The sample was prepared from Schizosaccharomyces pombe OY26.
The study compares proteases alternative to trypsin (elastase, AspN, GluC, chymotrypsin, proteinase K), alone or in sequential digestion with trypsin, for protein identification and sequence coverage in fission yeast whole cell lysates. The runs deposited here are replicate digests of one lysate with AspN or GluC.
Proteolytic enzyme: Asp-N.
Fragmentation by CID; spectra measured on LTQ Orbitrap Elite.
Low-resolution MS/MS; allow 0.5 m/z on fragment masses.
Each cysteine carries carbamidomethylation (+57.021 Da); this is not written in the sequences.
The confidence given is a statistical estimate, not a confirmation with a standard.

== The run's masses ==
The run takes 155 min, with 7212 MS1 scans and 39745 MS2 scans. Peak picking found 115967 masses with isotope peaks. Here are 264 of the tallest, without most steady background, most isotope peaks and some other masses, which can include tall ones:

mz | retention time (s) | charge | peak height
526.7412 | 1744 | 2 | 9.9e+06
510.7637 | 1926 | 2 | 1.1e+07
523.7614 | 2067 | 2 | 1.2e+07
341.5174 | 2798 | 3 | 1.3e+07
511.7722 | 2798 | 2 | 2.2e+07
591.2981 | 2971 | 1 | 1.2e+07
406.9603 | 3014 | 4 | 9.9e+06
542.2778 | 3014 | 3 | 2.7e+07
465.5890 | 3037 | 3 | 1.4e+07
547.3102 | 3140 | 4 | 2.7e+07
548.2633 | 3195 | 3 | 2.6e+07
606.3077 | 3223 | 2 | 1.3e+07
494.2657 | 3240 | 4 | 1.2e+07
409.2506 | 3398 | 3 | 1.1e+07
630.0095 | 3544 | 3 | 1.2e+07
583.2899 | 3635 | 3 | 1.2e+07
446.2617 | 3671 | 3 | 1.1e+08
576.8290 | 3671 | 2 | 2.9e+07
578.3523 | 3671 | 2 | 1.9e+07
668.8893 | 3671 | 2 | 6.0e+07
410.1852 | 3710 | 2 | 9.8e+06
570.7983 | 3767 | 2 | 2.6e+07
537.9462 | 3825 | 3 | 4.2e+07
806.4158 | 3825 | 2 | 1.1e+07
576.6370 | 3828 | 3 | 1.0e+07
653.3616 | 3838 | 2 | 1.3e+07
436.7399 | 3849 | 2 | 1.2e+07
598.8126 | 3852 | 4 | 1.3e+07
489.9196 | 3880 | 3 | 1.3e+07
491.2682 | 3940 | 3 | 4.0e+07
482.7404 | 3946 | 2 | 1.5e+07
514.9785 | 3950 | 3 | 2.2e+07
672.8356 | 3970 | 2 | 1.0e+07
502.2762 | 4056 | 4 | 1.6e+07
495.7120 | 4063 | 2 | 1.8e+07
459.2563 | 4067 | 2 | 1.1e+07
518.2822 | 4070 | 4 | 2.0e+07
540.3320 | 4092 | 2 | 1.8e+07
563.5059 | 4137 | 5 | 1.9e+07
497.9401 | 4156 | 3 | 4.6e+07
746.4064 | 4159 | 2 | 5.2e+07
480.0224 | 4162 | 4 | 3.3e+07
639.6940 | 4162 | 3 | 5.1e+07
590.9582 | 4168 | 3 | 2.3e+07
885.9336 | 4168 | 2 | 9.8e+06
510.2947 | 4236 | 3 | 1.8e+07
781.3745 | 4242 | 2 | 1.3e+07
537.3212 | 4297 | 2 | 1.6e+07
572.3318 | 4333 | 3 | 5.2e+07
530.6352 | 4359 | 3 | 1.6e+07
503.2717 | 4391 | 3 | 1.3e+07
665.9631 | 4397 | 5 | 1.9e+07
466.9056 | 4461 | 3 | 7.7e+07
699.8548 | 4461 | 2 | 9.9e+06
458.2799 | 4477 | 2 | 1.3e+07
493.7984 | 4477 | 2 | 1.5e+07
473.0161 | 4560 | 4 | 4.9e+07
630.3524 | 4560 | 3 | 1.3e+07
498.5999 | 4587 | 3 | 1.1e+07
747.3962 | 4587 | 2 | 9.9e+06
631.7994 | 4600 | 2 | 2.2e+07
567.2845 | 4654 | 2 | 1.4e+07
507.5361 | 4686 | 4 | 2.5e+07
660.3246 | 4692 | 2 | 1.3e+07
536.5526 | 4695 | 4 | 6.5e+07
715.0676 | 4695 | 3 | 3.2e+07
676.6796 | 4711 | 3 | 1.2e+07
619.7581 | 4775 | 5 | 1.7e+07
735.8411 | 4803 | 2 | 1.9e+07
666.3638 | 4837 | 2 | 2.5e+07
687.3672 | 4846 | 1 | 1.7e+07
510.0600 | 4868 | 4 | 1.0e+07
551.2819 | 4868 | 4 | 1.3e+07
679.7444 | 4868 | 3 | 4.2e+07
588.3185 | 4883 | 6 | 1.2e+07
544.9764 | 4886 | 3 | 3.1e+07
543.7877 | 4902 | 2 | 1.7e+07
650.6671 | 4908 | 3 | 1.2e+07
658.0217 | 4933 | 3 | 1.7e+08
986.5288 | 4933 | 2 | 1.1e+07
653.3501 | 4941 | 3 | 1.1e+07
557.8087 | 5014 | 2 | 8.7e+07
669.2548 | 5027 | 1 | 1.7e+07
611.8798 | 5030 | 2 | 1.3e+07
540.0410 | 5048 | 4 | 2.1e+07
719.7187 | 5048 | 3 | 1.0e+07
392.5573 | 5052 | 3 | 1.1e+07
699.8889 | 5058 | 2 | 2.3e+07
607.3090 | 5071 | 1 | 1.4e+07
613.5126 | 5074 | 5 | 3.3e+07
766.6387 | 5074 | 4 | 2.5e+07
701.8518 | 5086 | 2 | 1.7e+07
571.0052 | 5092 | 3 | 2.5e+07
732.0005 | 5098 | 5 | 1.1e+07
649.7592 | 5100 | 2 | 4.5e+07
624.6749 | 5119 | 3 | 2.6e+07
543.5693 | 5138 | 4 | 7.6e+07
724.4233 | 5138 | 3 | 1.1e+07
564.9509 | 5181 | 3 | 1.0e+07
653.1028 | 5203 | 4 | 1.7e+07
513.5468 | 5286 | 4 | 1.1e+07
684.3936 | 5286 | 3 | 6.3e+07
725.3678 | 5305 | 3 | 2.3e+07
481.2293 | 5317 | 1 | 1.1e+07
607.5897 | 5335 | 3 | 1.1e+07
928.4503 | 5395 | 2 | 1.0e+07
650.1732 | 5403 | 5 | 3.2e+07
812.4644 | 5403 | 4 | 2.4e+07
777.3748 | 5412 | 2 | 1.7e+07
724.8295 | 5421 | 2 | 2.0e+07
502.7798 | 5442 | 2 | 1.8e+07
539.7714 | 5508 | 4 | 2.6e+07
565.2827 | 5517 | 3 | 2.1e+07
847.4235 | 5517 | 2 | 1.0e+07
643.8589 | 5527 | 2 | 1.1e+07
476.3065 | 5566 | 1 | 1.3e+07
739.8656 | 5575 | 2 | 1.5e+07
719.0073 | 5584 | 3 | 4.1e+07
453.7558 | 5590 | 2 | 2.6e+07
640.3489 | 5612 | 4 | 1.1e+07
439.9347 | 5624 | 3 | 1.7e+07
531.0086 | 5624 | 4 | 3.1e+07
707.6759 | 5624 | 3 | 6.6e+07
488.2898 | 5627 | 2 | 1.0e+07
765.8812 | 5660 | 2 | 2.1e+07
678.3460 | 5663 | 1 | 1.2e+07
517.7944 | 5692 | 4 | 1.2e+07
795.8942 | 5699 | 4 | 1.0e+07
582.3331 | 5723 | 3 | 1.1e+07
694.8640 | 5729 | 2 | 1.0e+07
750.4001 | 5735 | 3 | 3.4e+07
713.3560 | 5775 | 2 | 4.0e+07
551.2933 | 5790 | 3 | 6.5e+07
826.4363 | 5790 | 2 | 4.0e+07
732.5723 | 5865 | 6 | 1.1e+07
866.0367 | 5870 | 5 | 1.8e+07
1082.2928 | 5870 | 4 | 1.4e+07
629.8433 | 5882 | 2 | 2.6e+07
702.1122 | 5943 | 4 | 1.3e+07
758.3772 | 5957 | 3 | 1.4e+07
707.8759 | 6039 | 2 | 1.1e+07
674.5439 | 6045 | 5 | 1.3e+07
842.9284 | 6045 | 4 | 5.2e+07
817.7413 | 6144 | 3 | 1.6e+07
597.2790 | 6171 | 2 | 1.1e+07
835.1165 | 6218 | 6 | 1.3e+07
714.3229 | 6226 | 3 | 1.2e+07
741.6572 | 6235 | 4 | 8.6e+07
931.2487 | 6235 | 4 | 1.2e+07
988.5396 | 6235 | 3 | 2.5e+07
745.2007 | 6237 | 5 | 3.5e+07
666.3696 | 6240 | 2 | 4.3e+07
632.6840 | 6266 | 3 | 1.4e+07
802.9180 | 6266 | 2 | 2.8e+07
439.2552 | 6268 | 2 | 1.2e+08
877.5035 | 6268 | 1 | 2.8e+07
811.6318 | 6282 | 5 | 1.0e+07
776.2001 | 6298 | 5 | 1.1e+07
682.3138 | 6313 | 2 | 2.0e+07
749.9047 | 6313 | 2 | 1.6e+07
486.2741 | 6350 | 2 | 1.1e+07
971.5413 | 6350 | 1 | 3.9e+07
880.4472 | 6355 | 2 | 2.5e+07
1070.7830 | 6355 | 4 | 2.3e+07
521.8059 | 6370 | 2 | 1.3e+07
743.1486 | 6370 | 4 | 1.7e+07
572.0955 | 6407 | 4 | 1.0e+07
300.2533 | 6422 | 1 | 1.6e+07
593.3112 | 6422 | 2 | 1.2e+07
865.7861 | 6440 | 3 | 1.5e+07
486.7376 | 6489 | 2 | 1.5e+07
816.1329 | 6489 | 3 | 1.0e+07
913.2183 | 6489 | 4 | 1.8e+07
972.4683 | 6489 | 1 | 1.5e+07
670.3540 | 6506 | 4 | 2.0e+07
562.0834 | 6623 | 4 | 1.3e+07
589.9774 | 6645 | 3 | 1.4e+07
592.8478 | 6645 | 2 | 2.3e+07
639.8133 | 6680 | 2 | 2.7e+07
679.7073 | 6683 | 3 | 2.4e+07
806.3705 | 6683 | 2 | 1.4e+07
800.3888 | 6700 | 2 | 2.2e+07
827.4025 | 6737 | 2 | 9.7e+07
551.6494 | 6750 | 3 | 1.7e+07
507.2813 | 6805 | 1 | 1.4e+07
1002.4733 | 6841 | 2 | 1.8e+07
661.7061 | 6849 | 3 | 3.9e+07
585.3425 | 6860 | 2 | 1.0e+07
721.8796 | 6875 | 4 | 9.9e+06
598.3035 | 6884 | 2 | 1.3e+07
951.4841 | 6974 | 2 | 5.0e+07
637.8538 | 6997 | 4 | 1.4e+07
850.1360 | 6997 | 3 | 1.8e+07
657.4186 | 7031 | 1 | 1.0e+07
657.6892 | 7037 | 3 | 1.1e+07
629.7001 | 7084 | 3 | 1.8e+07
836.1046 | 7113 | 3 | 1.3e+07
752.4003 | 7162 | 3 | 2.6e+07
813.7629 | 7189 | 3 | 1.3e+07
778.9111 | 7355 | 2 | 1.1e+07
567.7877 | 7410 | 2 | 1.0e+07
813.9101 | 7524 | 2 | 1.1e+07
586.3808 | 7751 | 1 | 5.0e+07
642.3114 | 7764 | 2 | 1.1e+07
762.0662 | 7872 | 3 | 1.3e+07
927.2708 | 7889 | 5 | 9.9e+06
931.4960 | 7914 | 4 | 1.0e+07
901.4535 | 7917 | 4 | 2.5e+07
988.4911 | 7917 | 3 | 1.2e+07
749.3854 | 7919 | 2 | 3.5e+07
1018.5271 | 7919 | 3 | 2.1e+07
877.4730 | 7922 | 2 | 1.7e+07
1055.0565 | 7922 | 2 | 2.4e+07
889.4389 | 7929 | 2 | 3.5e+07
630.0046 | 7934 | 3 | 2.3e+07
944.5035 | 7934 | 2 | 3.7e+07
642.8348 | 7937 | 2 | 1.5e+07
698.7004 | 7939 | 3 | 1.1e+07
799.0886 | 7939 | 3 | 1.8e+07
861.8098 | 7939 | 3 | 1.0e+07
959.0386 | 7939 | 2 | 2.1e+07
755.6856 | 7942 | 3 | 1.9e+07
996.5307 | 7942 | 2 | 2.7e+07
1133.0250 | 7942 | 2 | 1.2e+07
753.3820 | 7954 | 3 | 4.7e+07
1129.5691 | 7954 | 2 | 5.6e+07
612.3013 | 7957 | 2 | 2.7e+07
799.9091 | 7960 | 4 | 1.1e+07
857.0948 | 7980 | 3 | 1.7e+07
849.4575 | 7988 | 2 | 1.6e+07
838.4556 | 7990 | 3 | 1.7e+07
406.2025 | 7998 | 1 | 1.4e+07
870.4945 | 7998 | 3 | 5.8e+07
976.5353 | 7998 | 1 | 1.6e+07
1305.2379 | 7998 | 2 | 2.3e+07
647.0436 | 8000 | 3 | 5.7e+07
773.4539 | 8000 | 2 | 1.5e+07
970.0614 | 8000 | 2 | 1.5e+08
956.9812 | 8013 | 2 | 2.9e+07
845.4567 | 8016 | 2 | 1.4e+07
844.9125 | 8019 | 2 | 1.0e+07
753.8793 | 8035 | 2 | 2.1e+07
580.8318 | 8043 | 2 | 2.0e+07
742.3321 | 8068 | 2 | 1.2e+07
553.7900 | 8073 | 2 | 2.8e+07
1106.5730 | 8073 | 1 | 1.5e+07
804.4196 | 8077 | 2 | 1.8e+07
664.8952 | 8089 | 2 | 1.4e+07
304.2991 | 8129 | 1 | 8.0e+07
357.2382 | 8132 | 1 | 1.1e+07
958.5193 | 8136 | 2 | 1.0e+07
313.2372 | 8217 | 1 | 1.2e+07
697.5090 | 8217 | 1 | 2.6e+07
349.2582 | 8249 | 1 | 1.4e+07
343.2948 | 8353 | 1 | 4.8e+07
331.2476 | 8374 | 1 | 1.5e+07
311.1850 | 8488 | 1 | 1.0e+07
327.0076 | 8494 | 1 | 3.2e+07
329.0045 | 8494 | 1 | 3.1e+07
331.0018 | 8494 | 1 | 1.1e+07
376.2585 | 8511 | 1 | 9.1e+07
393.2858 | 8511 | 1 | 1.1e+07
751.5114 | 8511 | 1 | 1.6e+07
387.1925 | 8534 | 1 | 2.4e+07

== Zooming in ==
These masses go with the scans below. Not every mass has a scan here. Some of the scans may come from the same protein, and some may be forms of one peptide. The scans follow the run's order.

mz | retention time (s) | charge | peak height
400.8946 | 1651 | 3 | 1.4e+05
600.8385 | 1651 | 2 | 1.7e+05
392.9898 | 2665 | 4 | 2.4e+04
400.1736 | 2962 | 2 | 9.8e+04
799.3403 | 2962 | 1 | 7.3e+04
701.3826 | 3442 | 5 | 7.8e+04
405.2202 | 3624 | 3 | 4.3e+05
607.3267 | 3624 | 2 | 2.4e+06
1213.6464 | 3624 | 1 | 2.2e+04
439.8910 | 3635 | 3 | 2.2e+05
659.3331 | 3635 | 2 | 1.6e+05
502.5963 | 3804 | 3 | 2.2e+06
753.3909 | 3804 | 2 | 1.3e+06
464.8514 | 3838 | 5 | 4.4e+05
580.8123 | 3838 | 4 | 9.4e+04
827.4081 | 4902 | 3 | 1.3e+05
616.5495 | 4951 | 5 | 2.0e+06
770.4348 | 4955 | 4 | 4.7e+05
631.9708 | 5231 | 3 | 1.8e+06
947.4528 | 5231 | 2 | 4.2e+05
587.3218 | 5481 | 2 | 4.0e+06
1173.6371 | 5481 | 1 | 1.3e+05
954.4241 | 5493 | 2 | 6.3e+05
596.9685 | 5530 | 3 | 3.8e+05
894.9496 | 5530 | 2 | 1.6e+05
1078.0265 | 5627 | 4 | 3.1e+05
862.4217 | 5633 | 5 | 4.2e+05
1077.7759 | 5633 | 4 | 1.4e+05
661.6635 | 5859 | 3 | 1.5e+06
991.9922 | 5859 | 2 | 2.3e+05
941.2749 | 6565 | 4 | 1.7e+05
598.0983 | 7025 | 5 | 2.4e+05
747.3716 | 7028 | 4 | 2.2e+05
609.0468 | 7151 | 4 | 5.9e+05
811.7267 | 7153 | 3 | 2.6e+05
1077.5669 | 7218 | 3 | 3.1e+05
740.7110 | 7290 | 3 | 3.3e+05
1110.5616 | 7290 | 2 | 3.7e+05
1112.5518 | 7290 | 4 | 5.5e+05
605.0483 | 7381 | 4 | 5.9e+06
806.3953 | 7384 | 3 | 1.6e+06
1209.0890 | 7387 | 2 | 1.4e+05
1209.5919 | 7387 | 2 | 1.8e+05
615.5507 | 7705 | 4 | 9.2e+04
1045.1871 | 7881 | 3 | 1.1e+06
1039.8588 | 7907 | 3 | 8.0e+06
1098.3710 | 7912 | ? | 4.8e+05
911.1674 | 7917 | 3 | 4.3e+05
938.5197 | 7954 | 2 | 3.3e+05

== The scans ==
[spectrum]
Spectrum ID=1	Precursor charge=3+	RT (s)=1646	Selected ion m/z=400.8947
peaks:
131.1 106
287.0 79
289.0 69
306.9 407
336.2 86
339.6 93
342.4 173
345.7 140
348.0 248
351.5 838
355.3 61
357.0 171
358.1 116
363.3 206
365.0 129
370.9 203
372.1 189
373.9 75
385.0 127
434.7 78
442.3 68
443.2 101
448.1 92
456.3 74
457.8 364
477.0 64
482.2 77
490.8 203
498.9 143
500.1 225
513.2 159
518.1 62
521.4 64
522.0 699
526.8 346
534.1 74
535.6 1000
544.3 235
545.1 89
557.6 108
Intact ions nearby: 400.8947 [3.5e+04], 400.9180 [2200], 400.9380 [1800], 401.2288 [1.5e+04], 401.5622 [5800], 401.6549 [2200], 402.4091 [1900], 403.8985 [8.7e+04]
Best hit: SAKRPEKSNAI (secure, 99%)
Source protein: Bifunctional purine biosynthesis protein ade10 (ade10, O74928)
Ions assigned:
ion	m/z
y8++	457.8
y9++	522.0
y10++	557.6
b3	287.0
b4	443.2
b9++	500.1
b10++	535.6
b9-H2O++	490.8
a2	131.1

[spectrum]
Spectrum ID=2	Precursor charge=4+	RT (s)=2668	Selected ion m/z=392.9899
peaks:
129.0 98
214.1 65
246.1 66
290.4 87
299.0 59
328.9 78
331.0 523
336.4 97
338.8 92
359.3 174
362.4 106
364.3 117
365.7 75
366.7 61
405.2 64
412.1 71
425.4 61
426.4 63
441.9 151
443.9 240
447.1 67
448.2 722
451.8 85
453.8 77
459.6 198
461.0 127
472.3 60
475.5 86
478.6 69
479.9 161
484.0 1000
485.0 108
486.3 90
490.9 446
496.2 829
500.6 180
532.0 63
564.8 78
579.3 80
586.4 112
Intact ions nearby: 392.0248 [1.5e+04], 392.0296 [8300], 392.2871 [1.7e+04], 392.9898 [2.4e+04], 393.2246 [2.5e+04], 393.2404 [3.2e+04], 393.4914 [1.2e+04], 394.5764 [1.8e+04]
Best hit: VKTLHPAVHGGILAR (secure, 99%)
Source protein: Bifunctional purine biosynthesis protein ade10 (ade10, O74928)
Ions assigned:
ion	m/z
y2	246.1
y3	359.3
y4	472.3
y6	586.4
y7++	362.4
y10++	496.2
y10+++	331.0
y13+++	448.2
y14+++	490.9
b5	579.3
b5++	290.4
b6++	338.8

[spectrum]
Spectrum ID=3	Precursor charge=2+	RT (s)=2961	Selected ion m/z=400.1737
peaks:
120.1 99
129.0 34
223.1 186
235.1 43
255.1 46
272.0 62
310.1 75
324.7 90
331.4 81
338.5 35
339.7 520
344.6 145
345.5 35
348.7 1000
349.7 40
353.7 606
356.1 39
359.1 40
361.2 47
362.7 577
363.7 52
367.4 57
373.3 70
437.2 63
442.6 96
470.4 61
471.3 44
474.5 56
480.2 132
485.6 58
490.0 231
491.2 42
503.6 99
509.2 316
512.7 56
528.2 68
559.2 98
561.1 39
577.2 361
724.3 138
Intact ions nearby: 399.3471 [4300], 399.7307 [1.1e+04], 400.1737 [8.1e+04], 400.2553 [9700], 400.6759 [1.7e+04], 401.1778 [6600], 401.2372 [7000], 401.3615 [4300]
Best hit: DRMSSFG (probable, 85%)
Source protein: Bifunctional purine biosynthesis protein ade10 (ade10, O74928)
Ions assigned:
ion	m/z
y2	223.1
y3	310.1
y5	528.2
b2	272.0
b5	577.2
b6	724.3
b6++	362.7
b2-NH3	255.1
b5-H2O	559.2
imm(F)	120.1

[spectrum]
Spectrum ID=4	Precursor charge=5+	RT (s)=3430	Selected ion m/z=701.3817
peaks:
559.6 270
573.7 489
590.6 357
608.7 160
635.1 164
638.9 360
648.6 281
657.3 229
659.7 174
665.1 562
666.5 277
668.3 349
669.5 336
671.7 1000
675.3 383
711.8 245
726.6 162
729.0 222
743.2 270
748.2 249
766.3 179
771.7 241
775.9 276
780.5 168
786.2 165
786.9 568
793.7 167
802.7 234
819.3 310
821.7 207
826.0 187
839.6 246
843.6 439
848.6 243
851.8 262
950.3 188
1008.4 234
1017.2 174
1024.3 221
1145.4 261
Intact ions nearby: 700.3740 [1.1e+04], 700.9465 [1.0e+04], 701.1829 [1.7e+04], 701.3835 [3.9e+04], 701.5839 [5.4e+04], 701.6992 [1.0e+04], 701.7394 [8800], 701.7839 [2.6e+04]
Best hit: DNWWLRHHPKVLGMQFKKSAKRPEKSNAI via the M+1 peak (probable, 85%) or DN(deam)WWLRHHPKVLGMQFKKSAKRPEKSNAI (outside chance, 5%)
Deamidation and a 13C precursor both add about 1 Da.
Source protein: Bifunctional purine biosynthesis protein ade10 (ade10, O74928)
Ions assigned under the best match:
ion	m/z
y12++	665.1
y13++	729.0
y14++	802.7
y18++	1017.2
b7	1008.4
b8	1145.4
b8++	573.7
b15++	950.3

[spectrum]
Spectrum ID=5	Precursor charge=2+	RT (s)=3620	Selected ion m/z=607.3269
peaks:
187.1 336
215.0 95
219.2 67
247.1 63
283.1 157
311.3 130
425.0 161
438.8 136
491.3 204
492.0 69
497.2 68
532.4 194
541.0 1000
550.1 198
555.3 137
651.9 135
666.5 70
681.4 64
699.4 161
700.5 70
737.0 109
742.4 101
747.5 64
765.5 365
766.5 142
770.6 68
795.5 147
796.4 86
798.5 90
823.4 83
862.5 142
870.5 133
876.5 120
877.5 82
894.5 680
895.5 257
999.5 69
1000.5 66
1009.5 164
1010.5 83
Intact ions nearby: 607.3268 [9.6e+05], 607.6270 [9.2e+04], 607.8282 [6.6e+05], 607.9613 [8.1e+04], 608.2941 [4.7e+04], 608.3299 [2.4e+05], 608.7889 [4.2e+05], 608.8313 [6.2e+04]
Best hit: DVEKKVYFVS (secure, 99%)
Source protein: Bifunctional purine biosynthesis protein ade10 (ade10, O74928)
Ions assigned:
ion	m/z
y6	742.4
y7	870.5
y8	999.5
y9++	550.1
b2	215.0
b6	699.4
b7	862.5
b8	1009.5
y4-H2O	497.2
y8-H2O++	491.3
y9-H2O++	541.0
b6-H2O	681.4
a2	187.1
b6 13C	700.5
b8 13C	1010.5

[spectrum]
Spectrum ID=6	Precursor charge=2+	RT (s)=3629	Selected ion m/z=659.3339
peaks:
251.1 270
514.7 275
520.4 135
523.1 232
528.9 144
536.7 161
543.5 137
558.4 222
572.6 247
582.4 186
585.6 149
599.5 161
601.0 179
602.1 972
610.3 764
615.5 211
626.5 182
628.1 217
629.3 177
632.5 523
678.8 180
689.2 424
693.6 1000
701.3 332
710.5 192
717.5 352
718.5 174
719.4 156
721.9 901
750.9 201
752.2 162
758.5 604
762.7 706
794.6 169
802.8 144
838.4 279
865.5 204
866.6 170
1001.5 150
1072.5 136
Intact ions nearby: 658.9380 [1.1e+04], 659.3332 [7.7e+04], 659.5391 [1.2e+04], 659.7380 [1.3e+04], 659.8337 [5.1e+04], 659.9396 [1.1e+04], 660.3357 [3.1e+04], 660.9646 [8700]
Best hit: DYFRKQYAAGV (secure, 99%)
Source protein: Bifunctional purine biosynthesis protein ade10 (ade10, O74928)
Ions assigned:
ion	m/z
y9++	520.4
y10++	602.1
b4	582.4
b5	710.5
b6	838.4
b7	1001.5
b8	1072.5
b9++	572.6
b10++	601.0
a2	251.1

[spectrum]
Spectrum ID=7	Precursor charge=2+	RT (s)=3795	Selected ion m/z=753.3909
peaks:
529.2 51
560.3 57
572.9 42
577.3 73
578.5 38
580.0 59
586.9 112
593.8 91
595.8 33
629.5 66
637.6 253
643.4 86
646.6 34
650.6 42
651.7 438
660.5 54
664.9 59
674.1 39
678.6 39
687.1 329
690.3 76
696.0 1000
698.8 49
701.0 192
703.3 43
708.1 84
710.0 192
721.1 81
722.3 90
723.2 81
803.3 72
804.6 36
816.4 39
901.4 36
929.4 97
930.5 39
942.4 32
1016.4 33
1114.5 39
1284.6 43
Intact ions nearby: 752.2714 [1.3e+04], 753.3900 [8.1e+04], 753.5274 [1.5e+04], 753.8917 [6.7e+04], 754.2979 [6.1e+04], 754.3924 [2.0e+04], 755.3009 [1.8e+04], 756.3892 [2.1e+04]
Best hit: DVCTARIISREVS (secure, 99%)
Source protein: Bifunctional purine biosynthesis protein ade10 (ade10, O74928)
Ions assigned:
ion	m/z
y5	577.3
y6	690.3
y7	803.3
y11++	646.6
y12++	696.0
b6	703.3
b7	816.4
b8	929.4
b9	1016.4
b10++	586.9
b11++	651.7
b12++	701.0
y5-NH3	560.3
y10-NH3	1114.5
y11-H2O++	637.6
y12-H2O++	687.1
b5-H2O	529.2
b11-NH3	1284.6
b8 13C	930.5

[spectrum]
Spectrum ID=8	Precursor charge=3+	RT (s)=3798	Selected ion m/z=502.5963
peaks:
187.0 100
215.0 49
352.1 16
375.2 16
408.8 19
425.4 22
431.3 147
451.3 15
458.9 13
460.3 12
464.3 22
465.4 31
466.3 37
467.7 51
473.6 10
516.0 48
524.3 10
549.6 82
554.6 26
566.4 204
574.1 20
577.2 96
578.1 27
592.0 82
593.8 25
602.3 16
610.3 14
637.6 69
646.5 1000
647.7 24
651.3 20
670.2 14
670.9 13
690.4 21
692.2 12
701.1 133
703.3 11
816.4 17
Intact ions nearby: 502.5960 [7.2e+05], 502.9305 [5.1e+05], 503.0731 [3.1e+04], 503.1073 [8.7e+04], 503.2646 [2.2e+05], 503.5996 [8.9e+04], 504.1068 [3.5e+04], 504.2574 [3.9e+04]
Same neutral mass as scan 7, at another charge and at about the same time. Shared peaks include that scan's b12++, y5, y6 and y11++.
Best hit: DVCTARIISREVS (secure, 99%)
Source protein: Bifunctional purine biosynthesis protein ade10 (ade10, O74928)
Ions assigned:
ion	m/z
y5	577.2
y6	690.4
y9++	516.0
y10++	566.4
y11++	646.5
y11+++	431.3
y12+++	464.3
b2	215.0
b8++	465.4
b12++	701.1
b12+++	467.7
a2 or y2-H2O	187.0
y5 13C	578.1

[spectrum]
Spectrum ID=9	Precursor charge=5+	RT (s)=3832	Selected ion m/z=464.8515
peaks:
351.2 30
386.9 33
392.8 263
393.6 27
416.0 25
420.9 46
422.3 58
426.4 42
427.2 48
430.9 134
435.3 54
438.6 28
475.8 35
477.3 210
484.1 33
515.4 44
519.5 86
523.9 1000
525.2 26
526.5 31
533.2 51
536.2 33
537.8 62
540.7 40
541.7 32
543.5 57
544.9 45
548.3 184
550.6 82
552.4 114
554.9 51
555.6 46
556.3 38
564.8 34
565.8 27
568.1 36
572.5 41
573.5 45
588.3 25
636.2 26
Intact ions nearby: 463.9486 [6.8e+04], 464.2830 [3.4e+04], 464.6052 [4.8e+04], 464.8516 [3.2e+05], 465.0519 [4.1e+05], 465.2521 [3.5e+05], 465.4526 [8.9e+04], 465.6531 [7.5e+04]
Best hit: DNWWLRHHPKVLGMQFKK (secure, 99%)
Source protein: Bifunctional purine biosynthesis protein ade10 (ade10, O74928)
Ions assigned:
ion	m/z
y3	422.3
y10+++	392.8

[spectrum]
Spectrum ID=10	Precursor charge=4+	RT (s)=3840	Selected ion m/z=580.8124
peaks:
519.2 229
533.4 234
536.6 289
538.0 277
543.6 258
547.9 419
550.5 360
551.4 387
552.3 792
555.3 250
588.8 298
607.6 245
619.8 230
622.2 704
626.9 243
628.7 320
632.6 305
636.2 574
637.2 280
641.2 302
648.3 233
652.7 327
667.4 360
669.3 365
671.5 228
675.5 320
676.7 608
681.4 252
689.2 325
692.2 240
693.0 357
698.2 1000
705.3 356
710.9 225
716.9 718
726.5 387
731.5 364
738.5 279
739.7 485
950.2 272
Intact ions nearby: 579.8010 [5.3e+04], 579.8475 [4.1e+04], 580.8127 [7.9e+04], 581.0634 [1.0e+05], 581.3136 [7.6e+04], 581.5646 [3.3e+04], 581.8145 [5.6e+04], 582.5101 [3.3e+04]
Best hit: DNWWLRHHPKVLGMQFKK (probable, 90%)
Source protein: Bifunctional purine biosynthesis protein ade10 (ade10, O74928)
Ions assigned:
ion	m/z
y4	550.5
y5	681.4
y6	738.5
y10++	588.8
b9++	622.2
b15++	950.2
y4-NH3	533.4

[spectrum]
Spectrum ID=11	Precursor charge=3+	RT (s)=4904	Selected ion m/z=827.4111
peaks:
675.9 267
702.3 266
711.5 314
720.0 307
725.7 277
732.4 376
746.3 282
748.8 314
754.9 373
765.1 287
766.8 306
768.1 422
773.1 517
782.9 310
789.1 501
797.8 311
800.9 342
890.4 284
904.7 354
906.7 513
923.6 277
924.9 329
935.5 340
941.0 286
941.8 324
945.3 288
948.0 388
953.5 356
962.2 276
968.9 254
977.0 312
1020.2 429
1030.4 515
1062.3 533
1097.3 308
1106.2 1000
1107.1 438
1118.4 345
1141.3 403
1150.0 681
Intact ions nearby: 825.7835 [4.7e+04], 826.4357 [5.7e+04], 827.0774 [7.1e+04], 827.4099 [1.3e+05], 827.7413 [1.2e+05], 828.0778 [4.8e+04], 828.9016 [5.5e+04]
Best hit: DKLTQDDRNTYALKAFASTASY via the M+1 peak (secure, 98%)
Source protein: Bifunctional purine biosynthesis protein ade10 (ade10, O74928)
Ions assigned:
ion	m/z
y7	746.3
y9	945.3
y16++	890.4
y19++	1062.3
y20++	1118.4
b11++	675.9
b12++	711.5
b13++	768.1
b16++	941.0
b18++	1020.2
b20++	1106.2
b21++	1150.0

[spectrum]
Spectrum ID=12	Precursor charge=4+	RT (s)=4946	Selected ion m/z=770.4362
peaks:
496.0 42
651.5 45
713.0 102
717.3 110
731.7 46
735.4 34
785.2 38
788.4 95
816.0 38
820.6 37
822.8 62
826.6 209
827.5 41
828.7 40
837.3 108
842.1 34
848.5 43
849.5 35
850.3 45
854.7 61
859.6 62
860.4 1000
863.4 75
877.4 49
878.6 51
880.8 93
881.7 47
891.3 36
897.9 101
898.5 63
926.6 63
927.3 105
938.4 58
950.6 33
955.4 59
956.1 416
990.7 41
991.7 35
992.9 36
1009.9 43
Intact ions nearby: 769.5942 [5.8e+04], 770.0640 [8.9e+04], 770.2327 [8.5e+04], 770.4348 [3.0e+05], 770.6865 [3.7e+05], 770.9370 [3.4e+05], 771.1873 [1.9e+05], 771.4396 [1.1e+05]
Best hit: DVSSITNAPEILGGRVKTLHPAVHGGILAR (probable, 95%)
Source protein: Bifunctional purine biosynthesis protein ade10 (ade10, O74928)
Ions assigned:
ion	m/z
y10	990.7
y15++	785.2
y26+++	897.9
b7	717.3
b8	788.4

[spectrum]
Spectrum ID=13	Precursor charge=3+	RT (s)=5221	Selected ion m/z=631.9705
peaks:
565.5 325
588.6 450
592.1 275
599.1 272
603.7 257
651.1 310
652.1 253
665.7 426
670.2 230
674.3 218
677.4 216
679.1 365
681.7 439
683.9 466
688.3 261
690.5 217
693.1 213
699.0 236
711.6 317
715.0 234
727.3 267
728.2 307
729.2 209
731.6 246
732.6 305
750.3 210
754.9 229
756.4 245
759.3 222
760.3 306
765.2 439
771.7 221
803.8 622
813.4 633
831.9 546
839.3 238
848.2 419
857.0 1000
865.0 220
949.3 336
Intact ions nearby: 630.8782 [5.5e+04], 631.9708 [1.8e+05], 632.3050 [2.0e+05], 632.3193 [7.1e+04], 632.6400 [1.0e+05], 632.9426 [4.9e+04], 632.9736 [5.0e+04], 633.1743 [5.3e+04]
Best hit: DDRNTYALKAFASTASY (probable, 90%)
Source protein: Bifunctional purine biosynthesis protein ade10 (ade10, O74928)
Ions assigned:
ion	m/z
y6	599.1
y11++	565.5
b6	765.2
b8	949.3
b12++	683.9
b13++	727.3
b15++	813.4
b16++	857.0

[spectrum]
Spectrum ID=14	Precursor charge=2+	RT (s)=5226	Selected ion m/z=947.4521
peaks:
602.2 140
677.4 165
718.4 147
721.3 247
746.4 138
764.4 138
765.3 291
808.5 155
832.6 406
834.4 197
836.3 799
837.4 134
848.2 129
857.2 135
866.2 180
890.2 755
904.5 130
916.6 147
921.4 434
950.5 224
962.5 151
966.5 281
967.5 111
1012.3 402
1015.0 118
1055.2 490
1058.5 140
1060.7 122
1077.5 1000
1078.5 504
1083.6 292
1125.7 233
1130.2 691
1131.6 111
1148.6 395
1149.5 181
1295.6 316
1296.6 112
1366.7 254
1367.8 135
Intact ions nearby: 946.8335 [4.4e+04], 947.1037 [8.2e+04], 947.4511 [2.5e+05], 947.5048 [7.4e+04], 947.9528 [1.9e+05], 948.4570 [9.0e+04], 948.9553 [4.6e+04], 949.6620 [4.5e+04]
Best hit: DDRNTYALKAFASTASY (secure, 99%)
Source protein: Bifunctional purine biosynthesis protein ade10 (ade10, O74928)
Ions assigned:
ion	m/z
y7	746.4
y10	1058.5
y15++	832.6
y16++	890.2
b5	602.2
b6	765.3
b7	836.3
b9	1077.5
b10	1148.6
b11	1295.6
b12	1366.7
b10-NH3	1131.6
b7 13C	837.4
b9 13C	1078.5
b10 13C	1149.5
b11 13C	1296.6
b12 13C	1367.8

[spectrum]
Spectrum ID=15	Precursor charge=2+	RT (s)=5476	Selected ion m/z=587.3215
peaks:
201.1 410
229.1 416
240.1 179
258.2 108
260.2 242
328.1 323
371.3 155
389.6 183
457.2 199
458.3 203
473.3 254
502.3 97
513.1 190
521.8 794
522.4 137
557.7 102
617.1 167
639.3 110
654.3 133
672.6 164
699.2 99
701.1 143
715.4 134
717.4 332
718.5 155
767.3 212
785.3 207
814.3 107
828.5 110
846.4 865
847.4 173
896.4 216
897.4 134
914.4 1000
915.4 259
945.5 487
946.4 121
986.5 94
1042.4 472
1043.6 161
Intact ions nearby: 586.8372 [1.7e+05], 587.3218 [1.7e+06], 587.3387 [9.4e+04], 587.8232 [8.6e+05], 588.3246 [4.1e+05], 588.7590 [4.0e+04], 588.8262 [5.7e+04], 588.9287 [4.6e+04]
Best hit: DLVEQSIEKI (secure, 99%)
Source protein: Bifunctional purine biosynthesis protein ade10 (ade10, O74928)
Ions assigned:
ion	m/z
y2	260.2
y4	502.3
y6	717.4
y7	846.4
y8	945.5
y8++	473.3
b2	229.1
b3	328.1
b4	457.2
b7	785.3
b8	914.4
b9	1042.4
b9++	521.8
y3-H2O	371.3
b6-H2O	654.3
b7-H2O	767.3
b8-H2O	896.4
a2	201.1
y6 13C	718.5
y7 13C	847.4
b8 13C	915.4
y8 13C	946.4

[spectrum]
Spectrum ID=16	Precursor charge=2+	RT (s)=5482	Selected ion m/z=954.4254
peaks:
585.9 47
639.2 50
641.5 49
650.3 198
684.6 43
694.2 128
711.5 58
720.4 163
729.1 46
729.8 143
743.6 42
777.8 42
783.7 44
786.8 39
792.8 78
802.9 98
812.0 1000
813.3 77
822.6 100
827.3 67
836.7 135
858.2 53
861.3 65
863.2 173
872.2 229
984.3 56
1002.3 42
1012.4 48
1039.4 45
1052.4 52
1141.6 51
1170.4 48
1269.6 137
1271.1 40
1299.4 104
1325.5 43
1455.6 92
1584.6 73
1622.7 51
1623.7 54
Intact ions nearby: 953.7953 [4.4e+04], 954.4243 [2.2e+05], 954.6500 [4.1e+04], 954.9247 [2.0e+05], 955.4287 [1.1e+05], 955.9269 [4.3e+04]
Best hit: DAVPAEGSEREQWESAF (secure, 99%)
Source protein: Bifunctional purine biosynthesis protein ade10 (ade10, O74928)
Ions assigned:
ion	m/z
y5	639.2
y8	1052.4
y11	1325.5
y14	1622.7
y14++	812.0
y15++	861.3
b10	1012.4
b11	1141.6
b12	1269.6
b13	1455.6
b14	1584.6
b14++	792.8
b15++	836.7
b16++	872.2
y14-H2O++	802.9
y14 13C	1623.7

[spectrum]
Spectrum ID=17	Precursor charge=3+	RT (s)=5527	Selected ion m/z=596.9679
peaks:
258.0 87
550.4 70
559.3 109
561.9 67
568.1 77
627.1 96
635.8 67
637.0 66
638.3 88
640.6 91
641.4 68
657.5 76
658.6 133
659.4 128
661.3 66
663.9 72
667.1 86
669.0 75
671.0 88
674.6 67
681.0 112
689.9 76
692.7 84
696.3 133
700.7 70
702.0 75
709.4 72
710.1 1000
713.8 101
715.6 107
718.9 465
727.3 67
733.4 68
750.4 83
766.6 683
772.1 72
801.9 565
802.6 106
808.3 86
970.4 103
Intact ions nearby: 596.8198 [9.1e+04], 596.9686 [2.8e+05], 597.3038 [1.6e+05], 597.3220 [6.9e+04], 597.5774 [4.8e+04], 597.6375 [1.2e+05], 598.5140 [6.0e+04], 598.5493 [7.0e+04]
Best hit: DAAITDYFRKQYAAGV (probable, 90%)
Source protein: Bifunctional purine biosynthesis protein ade10 (ade10, O74928)
Ions assigned:
ion	m/z
y12++	710.1
y13++	766.6
y14++	801.9
b3	258.0
b7	750.4
b14++	808.3

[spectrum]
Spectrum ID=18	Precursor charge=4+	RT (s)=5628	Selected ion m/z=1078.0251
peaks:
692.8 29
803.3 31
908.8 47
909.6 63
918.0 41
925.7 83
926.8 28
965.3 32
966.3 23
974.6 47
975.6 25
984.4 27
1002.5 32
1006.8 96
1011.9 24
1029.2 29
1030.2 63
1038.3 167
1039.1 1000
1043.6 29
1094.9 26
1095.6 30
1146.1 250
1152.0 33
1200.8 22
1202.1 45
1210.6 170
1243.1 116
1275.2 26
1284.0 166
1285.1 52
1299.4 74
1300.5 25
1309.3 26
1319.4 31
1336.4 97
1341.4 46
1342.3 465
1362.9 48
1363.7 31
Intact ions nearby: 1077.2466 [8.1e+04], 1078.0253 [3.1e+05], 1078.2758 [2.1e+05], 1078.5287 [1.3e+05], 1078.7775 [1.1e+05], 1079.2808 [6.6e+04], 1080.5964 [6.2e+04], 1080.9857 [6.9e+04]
Best hit: DAVPAEGSEREQWESAFETIPEPLTKKEREEFLATCK via the M+1 peak (probable, 90%)
Source protein: Bifunctional purine biosynthesis protein ade10 (ade10, O74928)
Ions assigned:
ion	m/z
y15++	925.7
y20++	1210.6
y21++	1284.0
y22++	1319.4
y23++	1362.9

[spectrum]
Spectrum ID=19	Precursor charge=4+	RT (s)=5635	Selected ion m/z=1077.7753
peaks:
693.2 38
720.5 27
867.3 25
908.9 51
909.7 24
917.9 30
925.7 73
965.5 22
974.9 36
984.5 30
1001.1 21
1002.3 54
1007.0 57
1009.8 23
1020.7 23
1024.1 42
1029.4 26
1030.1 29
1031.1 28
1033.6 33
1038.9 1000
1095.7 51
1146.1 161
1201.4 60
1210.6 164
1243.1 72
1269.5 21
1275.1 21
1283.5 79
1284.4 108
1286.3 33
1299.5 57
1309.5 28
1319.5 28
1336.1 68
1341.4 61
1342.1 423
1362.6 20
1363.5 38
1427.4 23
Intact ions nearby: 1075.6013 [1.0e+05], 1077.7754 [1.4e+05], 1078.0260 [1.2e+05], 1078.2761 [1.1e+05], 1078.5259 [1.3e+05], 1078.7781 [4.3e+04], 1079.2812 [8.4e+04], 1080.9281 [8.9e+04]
Best hit: DAVPAEGSEREQWESAFETIPEPLTKKEREEFLATCK (probable, 90%)
Source protein: Bifunctional purine biosynthesis protein ade10 (ade10, O74928)
Ions assigned:
ion	m/z
y17++	1038.9
y24++	1427.4
y34+++	1342.1

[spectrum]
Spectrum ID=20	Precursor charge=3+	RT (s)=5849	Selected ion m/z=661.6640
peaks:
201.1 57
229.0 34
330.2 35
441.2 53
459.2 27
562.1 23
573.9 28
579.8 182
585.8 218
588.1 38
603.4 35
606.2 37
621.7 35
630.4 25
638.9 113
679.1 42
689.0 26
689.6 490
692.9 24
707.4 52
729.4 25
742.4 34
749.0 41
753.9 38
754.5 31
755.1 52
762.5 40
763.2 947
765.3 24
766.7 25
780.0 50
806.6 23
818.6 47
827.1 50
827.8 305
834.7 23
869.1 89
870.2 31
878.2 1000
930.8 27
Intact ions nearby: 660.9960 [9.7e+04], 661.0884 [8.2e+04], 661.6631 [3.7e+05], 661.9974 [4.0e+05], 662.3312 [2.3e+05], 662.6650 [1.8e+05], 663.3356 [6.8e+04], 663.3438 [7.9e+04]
Best hit: DITEFTPLACAYARARGA (probable, 90%)
Source protein: Bifunctional purine biosynthesis protein ade10 (ade10, O74928)
Ions assigned:
ion	m/z
y12++	638.9
y13++	689.6
y14++	763.2
y15++	827.8
y16++	878.2
y16+++	585.8
b2	229.0
b3	330.2
b4	459.2
b5	606.2
b6	707.4
y16-H2O++	869.1
y16-H2O+++	579.8
b4-H2O	441.2
a2	201.1

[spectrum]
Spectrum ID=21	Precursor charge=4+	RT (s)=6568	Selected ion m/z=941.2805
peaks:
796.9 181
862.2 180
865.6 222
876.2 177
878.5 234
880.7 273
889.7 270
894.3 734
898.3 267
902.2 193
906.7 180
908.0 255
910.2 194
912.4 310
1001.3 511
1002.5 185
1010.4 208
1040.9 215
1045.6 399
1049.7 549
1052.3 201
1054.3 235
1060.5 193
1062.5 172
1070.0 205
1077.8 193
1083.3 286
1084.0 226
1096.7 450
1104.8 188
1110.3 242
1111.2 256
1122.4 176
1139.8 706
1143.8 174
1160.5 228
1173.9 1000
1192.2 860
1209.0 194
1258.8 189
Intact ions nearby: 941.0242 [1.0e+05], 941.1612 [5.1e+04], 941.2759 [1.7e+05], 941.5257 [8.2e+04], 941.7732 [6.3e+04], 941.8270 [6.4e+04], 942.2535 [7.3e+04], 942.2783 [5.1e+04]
Best hit: DKTGLLELAKALTSKGVKLLGSGGTAKMIRESGMEVA via the M+2 peak (outside chance, 35%)
Source protein: Bifunctional purine biosynthesis protein ade10 (ade10, O74928), if the peptide is right
Ions assigned:
ion	m/z
y8	878.5
y10	1122.4
b20++	1040.9

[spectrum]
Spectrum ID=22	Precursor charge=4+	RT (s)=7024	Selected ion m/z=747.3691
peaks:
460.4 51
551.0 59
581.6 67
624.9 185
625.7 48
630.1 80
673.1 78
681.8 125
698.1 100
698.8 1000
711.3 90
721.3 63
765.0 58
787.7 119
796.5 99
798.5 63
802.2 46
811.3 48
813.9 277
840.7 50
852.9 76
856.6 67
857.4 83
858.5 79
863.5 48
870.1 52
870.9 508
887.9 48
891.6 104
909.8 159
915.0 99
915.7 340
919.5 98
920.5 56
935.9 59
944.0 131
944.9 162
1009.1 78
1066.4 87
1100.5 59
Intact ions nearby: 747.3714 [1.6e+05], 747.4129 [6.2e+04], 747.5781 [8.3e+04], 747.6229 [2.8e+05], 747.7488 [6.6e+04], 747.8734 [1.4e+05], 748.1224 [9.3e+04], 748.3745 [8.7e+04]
Best hit: DQAVRDTANEFNMVFSEIPLRLFHH (secure, 99%)
Source protein: Bifunctional purine biosynthesis protein ade10 (ade10, O74928)
Ions assigned:
ion	m/z
y7	919.5
y7++	460.4
y9++	581.6
y11++	698.8
y13++	813.9
y14++	870.9
y15++	944.0
y22+++	891.6
b8	857.4
b10	1100.5
b14++	796.5
b15++	870.1
b24+++	944.9
y7 13C	920.5

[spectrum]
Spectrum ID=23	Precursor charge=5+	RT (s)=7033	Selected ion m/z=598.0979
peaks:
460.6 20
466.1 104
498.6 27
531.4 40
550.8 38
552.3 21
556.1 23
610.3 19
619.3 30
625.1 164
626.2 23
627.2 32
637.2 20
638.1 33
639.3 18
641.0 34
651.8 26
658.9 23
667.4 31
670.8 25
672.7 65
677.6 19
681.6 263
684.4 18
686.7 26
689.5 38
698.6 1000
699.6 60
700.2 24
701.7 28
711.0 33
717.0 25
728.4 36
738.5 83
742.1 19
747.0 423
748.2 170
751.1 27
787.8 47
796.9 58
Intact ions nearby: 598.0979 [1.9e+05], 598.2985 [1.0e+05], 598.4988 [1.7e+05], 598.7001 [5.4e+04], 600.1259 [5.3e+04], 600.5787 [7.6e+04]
Best hit: DQAVRDTANEFNMVFSEIPLRLFHH (probable, 90%)
Source protein: Bifunctional purine biosynthesis protein ade10 (ade10, O74928)
Ions assigned:
ion	m/z
y10++	625.1
y11++	698.6
b12++	681.6
b13++	747.0

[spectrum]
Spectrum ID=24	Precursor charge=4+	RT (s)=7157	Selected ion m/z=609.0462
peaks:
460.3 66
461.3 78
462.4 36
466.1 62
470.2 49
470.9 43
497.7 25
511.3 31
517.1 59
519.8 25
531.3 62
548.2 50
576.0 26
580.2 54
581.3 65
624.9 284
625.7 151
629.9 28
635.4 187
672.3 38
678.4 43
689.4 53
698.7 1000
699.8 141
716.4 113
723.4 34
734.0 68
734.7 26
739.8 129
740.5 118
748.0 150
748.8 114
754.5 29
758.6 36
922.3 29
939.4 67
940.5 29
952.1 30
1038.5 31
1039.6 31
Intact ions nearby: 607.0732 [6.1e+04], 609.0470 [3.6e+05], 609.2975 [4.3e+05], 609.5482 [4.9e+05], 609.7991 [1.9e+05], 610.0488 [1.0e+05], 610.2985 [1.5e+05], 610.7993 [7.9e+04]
Best hit: DTANEFNM(ox)VFSEIPLRLFHH (secure, 99%)
Source protein: Bifunctional purine biosynthesis protein ade10 (ade10, O74928)
Ions assigned:
ion	m/z
y10++	624.9
y11++	698.7
y12++	748.0
y15++	952.1
y15+++	635.4
y17+++	716.4
b5	531.3
b6	678.4
b8	939.4
b9	1038.5
y18+++ or y12-NH3++	739.8
b8 13C	940.5

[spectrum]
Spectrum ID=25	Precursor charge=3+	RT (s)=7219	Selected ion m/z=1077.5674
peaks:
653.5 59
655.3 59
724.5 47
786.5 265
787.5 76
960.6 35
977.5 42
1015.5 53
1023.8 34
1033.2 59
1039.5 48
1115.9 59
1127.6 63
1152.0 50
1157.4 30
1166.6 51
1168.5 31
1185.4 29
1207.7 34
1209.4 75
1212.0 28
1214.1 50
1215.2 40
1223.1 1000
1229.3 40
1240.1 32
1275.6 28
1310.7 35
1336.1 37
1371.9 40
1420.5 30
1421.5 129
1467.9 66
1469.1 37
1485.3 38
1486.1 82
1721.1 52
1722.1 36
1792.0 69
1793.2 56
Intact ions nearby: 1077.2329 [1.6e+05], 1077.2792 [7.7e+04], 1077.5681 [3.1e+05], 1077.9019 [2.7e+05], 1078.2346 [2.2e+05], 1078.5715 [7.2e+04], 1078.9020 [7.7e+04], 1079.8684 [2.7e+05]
Best hit: DIVVCNLYPFRETIAKPN(deam)VTIPEAVEEI (uncertain, 50%) or DIVVCNLYPFRETIAKPNVTIPEAVEEI via the M+1 peak (uncertain, 40%)
Deamidation and a 13C precursor both add about 1 Da.
Source protein: Bifunctional purine biosynthesis protein ade10 (ade10, O74928)
Ions assigned under the best match:
ion	m/z
y7	786.5
y21++	1209.4
b8	977.5
b14	1721.1
b15	1792.0
b20++	1166.6
b21++	1223.1
b24++	1371.9
b25++	1421.5
b26++	1486.1
y7 13C	787.5
b14 13C	1722.1
b15 13C	1793.2

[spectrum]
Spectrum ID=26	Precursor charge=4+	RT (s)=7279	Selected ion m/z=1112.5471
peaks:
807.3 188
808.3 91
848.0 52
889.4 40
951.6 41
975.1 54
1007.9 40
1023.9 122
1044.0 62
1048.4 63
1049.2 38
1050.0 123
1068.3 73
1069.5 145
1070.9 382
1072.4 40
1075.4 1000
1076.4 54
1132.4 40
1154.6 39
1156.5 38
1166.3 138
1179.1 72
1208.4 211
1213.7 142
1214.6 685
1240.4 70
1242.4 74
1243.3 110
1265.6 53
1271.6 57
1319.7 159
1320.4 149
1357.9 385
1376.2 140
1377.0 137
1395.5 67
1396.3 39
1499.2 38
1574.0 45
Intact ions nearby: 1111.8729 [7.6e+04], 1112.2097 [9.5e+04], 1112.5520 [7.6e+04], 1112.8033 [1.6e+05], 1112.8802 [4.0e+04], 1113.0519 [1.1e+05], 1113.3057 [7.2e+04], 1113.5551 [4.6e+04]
Best hit: DQLTLRYGANPHQSPAQAFMEQ(deam)GPLPFKVLCGSPGYINLM (outside chance, 15%) or DQLTLRYGANPHQSPAQ(deam)AFMEQGPLPFKVLCGSPGYINLM (outside chance, 15%) or DQLTLRYGANPHQ(deam)SPAQAFMEQGPLPFKVLCGSPGYINLM (outside chance, 15%) or DQLTLRYGAN(deam)PHQSPAQAFMEQGPLPFKVLCGSPGYINLM (outside chance, 10%)
Positional isomers that this scan does not fully resolve.
Source protein: Bifunctional purine biosynthesis protein ade10 (ade10, O74928), if the peptide is right
Ions assigned under the best match:
ion	m/z
y7	807.3
y9	951.6
b10	1132.4
b18++	975.1
b22++	1243.3
b23++	1271.6
b24++	1320.4
b29+++	1075.4
b31+++	1166.3
b33+++	1214.6
b37+++	1357.9
y25-H2O++	1376.2
y7 13C	808.3

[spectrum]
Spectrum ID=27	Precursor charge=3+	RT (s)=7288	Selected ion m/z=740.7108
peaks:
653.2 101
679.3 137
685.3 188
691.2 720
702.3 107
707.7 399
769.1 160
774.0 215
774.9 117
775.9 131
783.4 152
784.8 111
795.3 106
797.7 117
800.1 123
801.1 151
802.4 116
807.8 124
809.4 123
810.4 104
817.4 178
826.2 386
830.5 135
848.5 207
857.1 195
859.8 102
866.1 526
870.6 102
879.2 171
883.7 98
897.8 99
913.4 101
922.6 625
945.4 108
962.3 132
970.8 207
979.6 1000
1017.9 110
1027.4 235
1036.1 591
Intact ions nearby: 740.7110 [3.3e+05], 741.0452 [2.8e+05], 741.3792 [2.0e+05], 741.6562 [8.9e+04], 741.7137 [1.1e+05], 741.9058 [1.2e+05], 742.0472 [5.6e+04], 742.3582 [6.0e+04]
Best hit: EQGPLPFKVLCGSPGYINLM (secure, 99%)
Source protein: Bifunctional purine biosynthesis protein ade10 (ade10, O74928)
Ions assigned:
ion	m/z
y5	653.2
y14++	800.1
y15++	848.5
b13++	707.7
b16++	866.1
b17++	922.6
b18++	979.6
b19++	1036.1

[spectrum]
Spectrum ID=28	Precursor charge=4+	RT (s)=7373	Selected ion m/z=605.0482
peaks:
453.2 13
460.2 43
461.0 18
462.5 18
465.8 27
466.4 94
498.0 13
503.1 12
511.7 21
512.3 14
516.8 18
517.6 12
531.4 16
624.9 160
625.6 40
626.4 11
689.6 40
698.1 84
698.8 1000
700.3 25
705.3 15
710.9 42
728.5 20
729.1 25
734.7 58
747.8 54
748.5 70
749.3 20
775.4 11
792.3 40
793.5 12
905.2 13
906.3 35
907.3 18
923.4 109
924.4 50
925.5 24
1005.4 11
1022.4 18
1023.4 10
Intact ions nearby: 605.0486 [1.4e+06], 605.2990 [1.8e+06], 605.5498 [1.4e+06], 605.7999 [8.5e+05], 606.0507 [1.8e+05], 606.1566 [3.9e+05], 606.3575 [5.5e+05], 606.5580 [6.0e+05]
Compared with scan 24, this peptide measures about 15.99 Da lighter. Recurring here: scan 24's y10++, y11++ and y12++. Shifted by that mass, divided by the ion's charge: scan 24's b8 to 923.4, y17+++ to 710.9.
Best hit: DTANEFNMVFSEIPLRLFHH (probable, 90%)
Source protein: Bifunctional purine biosynthesis protein ade10 (ade10, O74928)
Ions assigned:
ion	m/z
y10++	624.9
y11++	698.8
y12++	747.8
y17+++	710.9
b7	792.3
b8	923.4
b8-NH3	906.3
b8-NH3 13C	907.3
b8 13C	924.4

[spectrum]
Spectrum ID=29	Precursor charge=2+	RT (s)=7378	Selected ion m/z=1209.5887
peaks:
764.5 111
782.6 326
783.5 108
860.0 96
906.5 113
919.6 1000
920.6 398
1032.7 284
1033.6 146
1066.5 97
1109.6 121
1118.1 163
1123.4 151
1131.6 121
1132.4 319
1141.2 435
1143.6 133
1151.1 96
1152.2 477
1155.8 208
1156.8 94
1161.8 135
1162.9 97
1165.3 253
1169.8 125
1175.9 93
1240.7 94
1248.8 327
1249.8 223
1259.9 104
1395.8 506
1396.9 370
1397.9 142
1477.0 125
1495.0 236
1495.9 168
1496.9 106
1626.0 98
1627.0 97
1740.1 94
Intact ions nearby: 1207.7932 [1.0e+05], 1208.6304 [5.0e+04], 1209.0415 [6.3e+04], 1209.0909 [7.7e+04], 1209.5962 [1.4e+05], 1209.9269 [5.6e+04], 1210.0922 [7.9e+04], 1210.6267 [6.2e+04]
Best hit: DTANEFNMVFSEIPLRLFHH via the M+1 peak (probable, 90%)
Source protein: Bifunctional purine biosynthesis protein ade10 (ade10, O74928)
Ions assigned:
ion	m/z
y7	919.6
y8	1032.7
y9	1161.8
y10	1248.8
y11	1395.8
y12	1495.0
y13	1626.0
y14	1740.1
y12-H2O	1477.0
b8-NH3	906.5
a7	764.5
y7 13C	920.6
y8 13C	1033.6
y9 13C	1162.9
y10 13C	1249.8
y11 13C	1396.9
y12 13C	1495.9
y13 13C	1627.0

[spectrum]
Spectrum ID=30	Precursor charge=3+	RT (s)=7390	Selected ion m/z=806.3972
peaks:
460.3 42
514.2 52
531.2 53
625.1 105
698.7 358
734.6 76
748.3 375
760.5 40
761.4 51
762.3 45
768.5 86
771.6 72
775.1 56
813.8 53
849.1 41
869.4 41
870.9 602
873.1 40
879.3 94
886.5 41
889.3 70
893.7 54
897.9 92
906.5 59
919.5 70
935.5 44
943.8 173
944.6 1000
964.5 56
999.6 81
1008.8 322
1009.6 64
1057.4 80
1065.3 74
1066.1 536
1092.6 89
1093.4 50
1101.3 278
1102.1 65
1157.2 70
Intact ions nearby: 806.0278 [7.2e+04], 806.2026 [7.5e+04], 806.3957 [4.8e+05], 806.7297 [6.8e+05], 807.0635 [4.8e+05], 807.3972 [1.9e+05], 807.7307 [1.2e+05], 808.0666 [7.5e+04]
Against scan 24, the neutral mass is about 15.99 Da lighter. Shared peaks include that scan's b5, y10++, y11++ and y12++. Shifted by that mass, divided by the ion's charge: scan 24's y15++ to 943.8.
Best hit: DTANEFNMVFSEIPLRLFHH (secure, 99%)
Source protein: Bifunctional purine biosynthesis protein ade10 (ade10, O74928)
Ions assigned:
ion	m/z
y7	919.5
y10++	625.1
y11++	698.7
y12++	748.3
y13++	813.8
y14++	870.9
y15++	943.8
y16++	1008.8
y18++	1101.3
y19+++	768.5
b5	531.2
y16-H2O++	999.6
b5-NH3	514.2

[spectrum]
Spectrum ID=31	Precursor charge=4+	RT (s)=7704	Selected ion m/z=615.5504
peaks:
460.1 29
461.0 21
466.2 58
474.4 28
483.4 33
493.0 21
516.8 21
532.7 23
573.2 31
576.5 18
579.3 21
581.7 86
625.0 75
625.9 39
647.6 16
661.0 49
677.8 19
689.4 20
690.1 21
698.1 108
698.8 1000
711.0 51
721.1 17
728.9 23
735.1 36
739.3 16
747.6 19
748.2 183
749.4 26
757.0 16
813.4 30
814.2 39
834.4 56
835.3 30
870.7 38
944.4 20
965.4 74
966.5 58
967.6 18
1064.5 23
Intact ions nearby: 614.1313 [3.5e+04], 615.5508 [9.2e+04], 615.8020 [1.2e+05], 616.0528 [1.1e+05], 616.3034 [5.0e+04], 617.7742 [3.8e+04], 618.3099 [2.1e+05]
Compared with scan 30, the neutral mass is about 42.00 Da heavier. Recurring here: scan 30's y10++, y11++, y12++, y13++ and y14++. Shifted by that mass: that scan's b5 to 573.2.
Best hit: (ac)-DTANEFNMVFSEIPLRLFHH (favoured, 75%)
Source protein: Bifunctional purine biosynthesis protein ade10 (ade10, O74928), if the peptide is right
Ions assigned:
ion	m/z
y9++	581.7
y10++	625.0
y11++	698.8
y12++	748.2
y13++	813.4
y14++	870.7
b5	573.2
b7	834.4
b8	965.4
b9	1064.5
b7 13C	835.3
b8 13C	966.5

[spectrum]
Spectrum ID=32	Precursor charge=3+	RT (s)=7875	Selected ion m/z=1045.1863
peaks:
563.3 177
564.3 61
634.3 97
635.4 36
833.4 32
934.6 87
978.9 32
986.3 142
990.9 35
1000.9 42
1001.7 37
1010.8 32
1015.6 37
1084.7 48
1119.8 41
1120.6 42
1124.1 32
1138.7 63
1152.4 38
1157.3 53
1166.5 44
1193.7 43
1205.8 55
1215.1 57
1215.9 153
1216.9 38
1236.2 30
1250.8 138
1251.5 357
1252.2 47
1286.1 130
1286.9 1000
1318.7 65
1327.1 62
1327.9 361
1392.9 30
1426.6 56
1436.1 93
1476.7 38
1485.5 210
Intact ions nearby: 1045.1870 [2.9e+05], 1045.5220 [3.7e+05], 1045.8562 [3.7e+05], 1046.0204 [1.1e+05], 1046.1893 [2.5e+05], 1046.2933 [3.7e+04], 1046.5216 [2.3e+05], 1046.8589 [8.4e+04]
Best hit: DAFFPFPDNIYRLAQSGVKYVAAPGGSVM(ox) (uncertain, 55%)
Source protein: Bifunctional purine biosynthesis protein ade10 (ade10, O74928), if the peptide is right
Ions assigned:
ion	m/z
y6	563.3
y7	634.3
y13	1251.5
y25++	1327.1
y26+++	934.6
b21++	1215.1
b22++	1250.8
b23++	1286.1
y6 13C	564.3
y7 13C	635.4

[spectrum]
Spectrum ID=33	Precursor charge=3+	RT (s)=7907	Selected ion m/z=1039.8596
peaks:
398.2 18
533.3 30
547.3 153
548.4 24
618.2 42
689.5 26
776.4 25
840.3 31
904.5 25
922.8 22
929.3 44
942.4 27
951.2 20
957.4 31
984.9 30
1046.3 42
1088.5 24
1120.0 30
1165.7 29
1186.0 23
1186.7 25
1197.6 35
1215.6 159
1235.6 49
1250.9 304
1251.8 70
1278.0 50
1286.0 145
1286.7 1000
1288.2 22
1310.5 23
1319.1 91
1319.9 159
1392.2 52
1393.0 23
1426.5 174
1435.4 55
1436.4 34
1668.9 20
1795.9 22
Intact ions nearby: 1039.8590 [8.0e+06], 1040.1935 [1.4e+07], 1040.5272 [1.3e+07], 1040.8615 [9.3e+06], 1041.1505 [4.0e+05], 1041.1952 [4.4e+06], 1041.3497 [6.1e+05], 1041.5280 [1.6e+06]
Best hit: DAFFPFPDNIYRLAQSGVKYVAAPGGSVM (probable, 90%)
Source protein: Bifunctional purine biosynthesis protein ade10 (ade10, O74928)
Ions assigned:
ion	m/z
y6	547.3
y7	618.2
y8	689.5
y13	1235.6
y25++	1319.1
b15	1795.9
b20++	1165.7
b21++	1215.6
b22++	1250.9
b23++	1286.0
b27++	1435.4
b27-H2O++	1426.5
y6 13C	548.4

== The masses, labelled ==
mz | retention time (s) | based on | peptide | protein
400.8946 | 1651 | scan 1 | SAKRPEKSNAI | ade10
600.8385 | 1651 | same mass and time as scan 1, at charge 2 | SAKRPEKSNAI | ade10
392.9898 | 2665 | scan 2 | VKTLHPAVHGGILAR | ade10
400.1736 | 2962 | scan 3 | DRMSSFG | ade10
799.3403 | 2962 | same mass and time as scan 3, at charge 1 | DRMSSFG | ade10
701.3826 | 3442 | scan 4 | DNWWLRHHPKVLGMQFKKSAKRPEKSNAI via the M+1 peak | ade10
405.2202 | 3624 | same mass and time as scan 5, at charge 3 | DVEKKVYFVS | ade10
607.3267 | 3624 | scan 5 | DVEKKVYFVS | ade10
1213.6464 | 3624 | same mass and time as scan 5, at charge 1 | DVEKKVYFVS | ade10
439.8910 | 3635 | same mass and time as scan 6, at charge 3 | DYFRKQYAAGV | ade10
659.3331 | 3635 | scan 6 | DYFRKQYAAGV | ade10
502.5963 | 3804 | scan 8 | DVCTARIISREVS | ade10
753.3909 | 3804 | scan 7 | DVCTARIISREVS | ade10
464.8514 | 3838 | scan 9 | DNWWLRHHPKVLGMQFKK | ade10
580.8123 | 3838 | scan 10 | DNWWLRHHPKVLGMQFKK | ade10
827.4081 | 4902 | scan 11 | DKLTQDDRNTYALKAFASTASY via the M+1 peak | ade10
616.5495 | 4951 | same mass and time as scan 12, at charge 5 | DVSSITNAPEILGGRVKTLHPAVHGGILAR | ade10
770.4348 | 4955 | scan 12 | DVSSITNAPEILGGRVKTLHPAVHGGILAR | ade10
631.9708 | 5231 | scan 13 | DDRNTYALKAFASTASY | ade10
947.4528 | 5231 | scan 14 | DDRNTYALKAFASTASY | ade10
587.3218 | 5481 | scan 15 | DLVEQSIEKI | ade10
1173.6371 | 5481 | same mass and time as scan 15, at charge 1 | DLVEQSIEKI | ade10
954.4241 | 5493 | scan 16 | DAVPAEGSEREQWESAF | ade10
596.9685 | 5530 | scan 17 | DAAITDYFRKQYAAGV | ade10
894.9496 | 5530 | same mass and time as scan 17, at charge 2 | DAAITDYFRKQYAAGV | ade10
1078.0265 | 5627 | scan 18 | DAVPAEGSEREQWESAFETIPEPLTKKEREEFLATCK via the M+1 peak | ade10
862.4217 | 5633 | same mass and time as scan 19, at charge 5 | DAVPAEGSEREQWESAFETIPEPLTKKEREEFLATCK | ade10
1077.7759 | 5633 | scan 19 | DAVPAEGSEREQWESAFETIPEPLTKKEREEFLATCK | ade10
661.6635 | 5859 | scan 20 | DITEFTPLACAYARARGA | ade10
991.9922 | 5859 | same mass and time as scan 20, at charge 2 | DITEFTPLACAYARARGA | ade10
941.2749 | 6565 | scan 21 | DKTGLLELAKALTSKGVKLLGSGGTAKMIRESGMEVA via the M+2 peak (only a guess) | ade10, if the peptide is right
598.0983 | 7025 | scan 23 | DQAVRDTANEFNMVFSEIPLRLFHH | ade10
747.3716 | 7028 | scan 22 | DQAVRDTANEFNMVFSEIPLRLFHH | ade10
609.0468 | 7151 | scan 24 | DTANEFNM(ox)VFSEIPLRLFHH | ade10
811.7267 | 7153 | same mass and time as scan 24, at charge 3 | DTANEFNM(ox)VFSEIPLRLFHH | ade10
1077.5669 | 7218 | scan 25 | DIVVCNLYPFRETIAKPN(deam)VTIPEAVEEI (uncertain) | ade10
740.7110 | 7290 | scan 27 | EQGPLPFKVLCGSPGYINLM | ade10
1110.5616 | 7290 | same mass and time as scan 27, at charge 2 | EQGPLPFKVLCGSPGYINLM | ade10
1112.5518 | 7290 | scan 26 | DQLTLRYGANPHQSPAQAFMEQ(deam)GPLPFKVLCGSPGYINLM (only a guess) | ade10, if the peptide is right
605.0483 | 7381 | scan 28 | DTANEFNMVFSEIPLRLFHH | ade10
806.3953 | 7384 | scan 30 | DTANEFNMVFSEIPLRLFHH | ade10
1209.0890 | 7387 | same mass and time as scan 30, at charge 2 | DTANEFNMVFSEIPLRLFHH | ade10
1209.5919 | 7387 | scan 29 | DTANEFNMVFSEIPLRLFHH via the M+1 peak | ade10
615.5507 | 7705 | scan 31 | (ac)-DTANEFNMVFSEIPLRLFHH (uncertain) | ade10, if the peptide is right
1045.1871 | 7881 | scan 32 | DAFFPFPDNIYRLAQSGVKYVAAPGGSVM(ox) (uncertain) | ade10, if the peptide is right
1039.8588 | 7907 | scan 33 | DAFFPFPDNIYRLAQSGVKYVAAPGGSVM | ade10
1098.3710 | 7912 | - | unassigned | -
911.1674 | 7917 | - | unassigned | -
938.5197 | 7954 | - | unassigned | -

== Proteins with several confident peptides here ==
- Scans 1, 2, 3, 4, 5, 6, 7, 8, 9, 10, 11, 12, 13, 14, 15, 16, 17, 18, 19, 20, 22, 23, 24, 25, 27, 28, 29, 30 and 33: 21 peptides of Bifunctional purine biosynthesis protein ade10 (ade10, O74928). These scans cover residues 46-75, 83-120, 157-194, 215-234, 274-308, 318-330, 455-483, 489-525 and 532-585 of its 585 residues. Scans 21, 26, 31 and 32 may belong here too.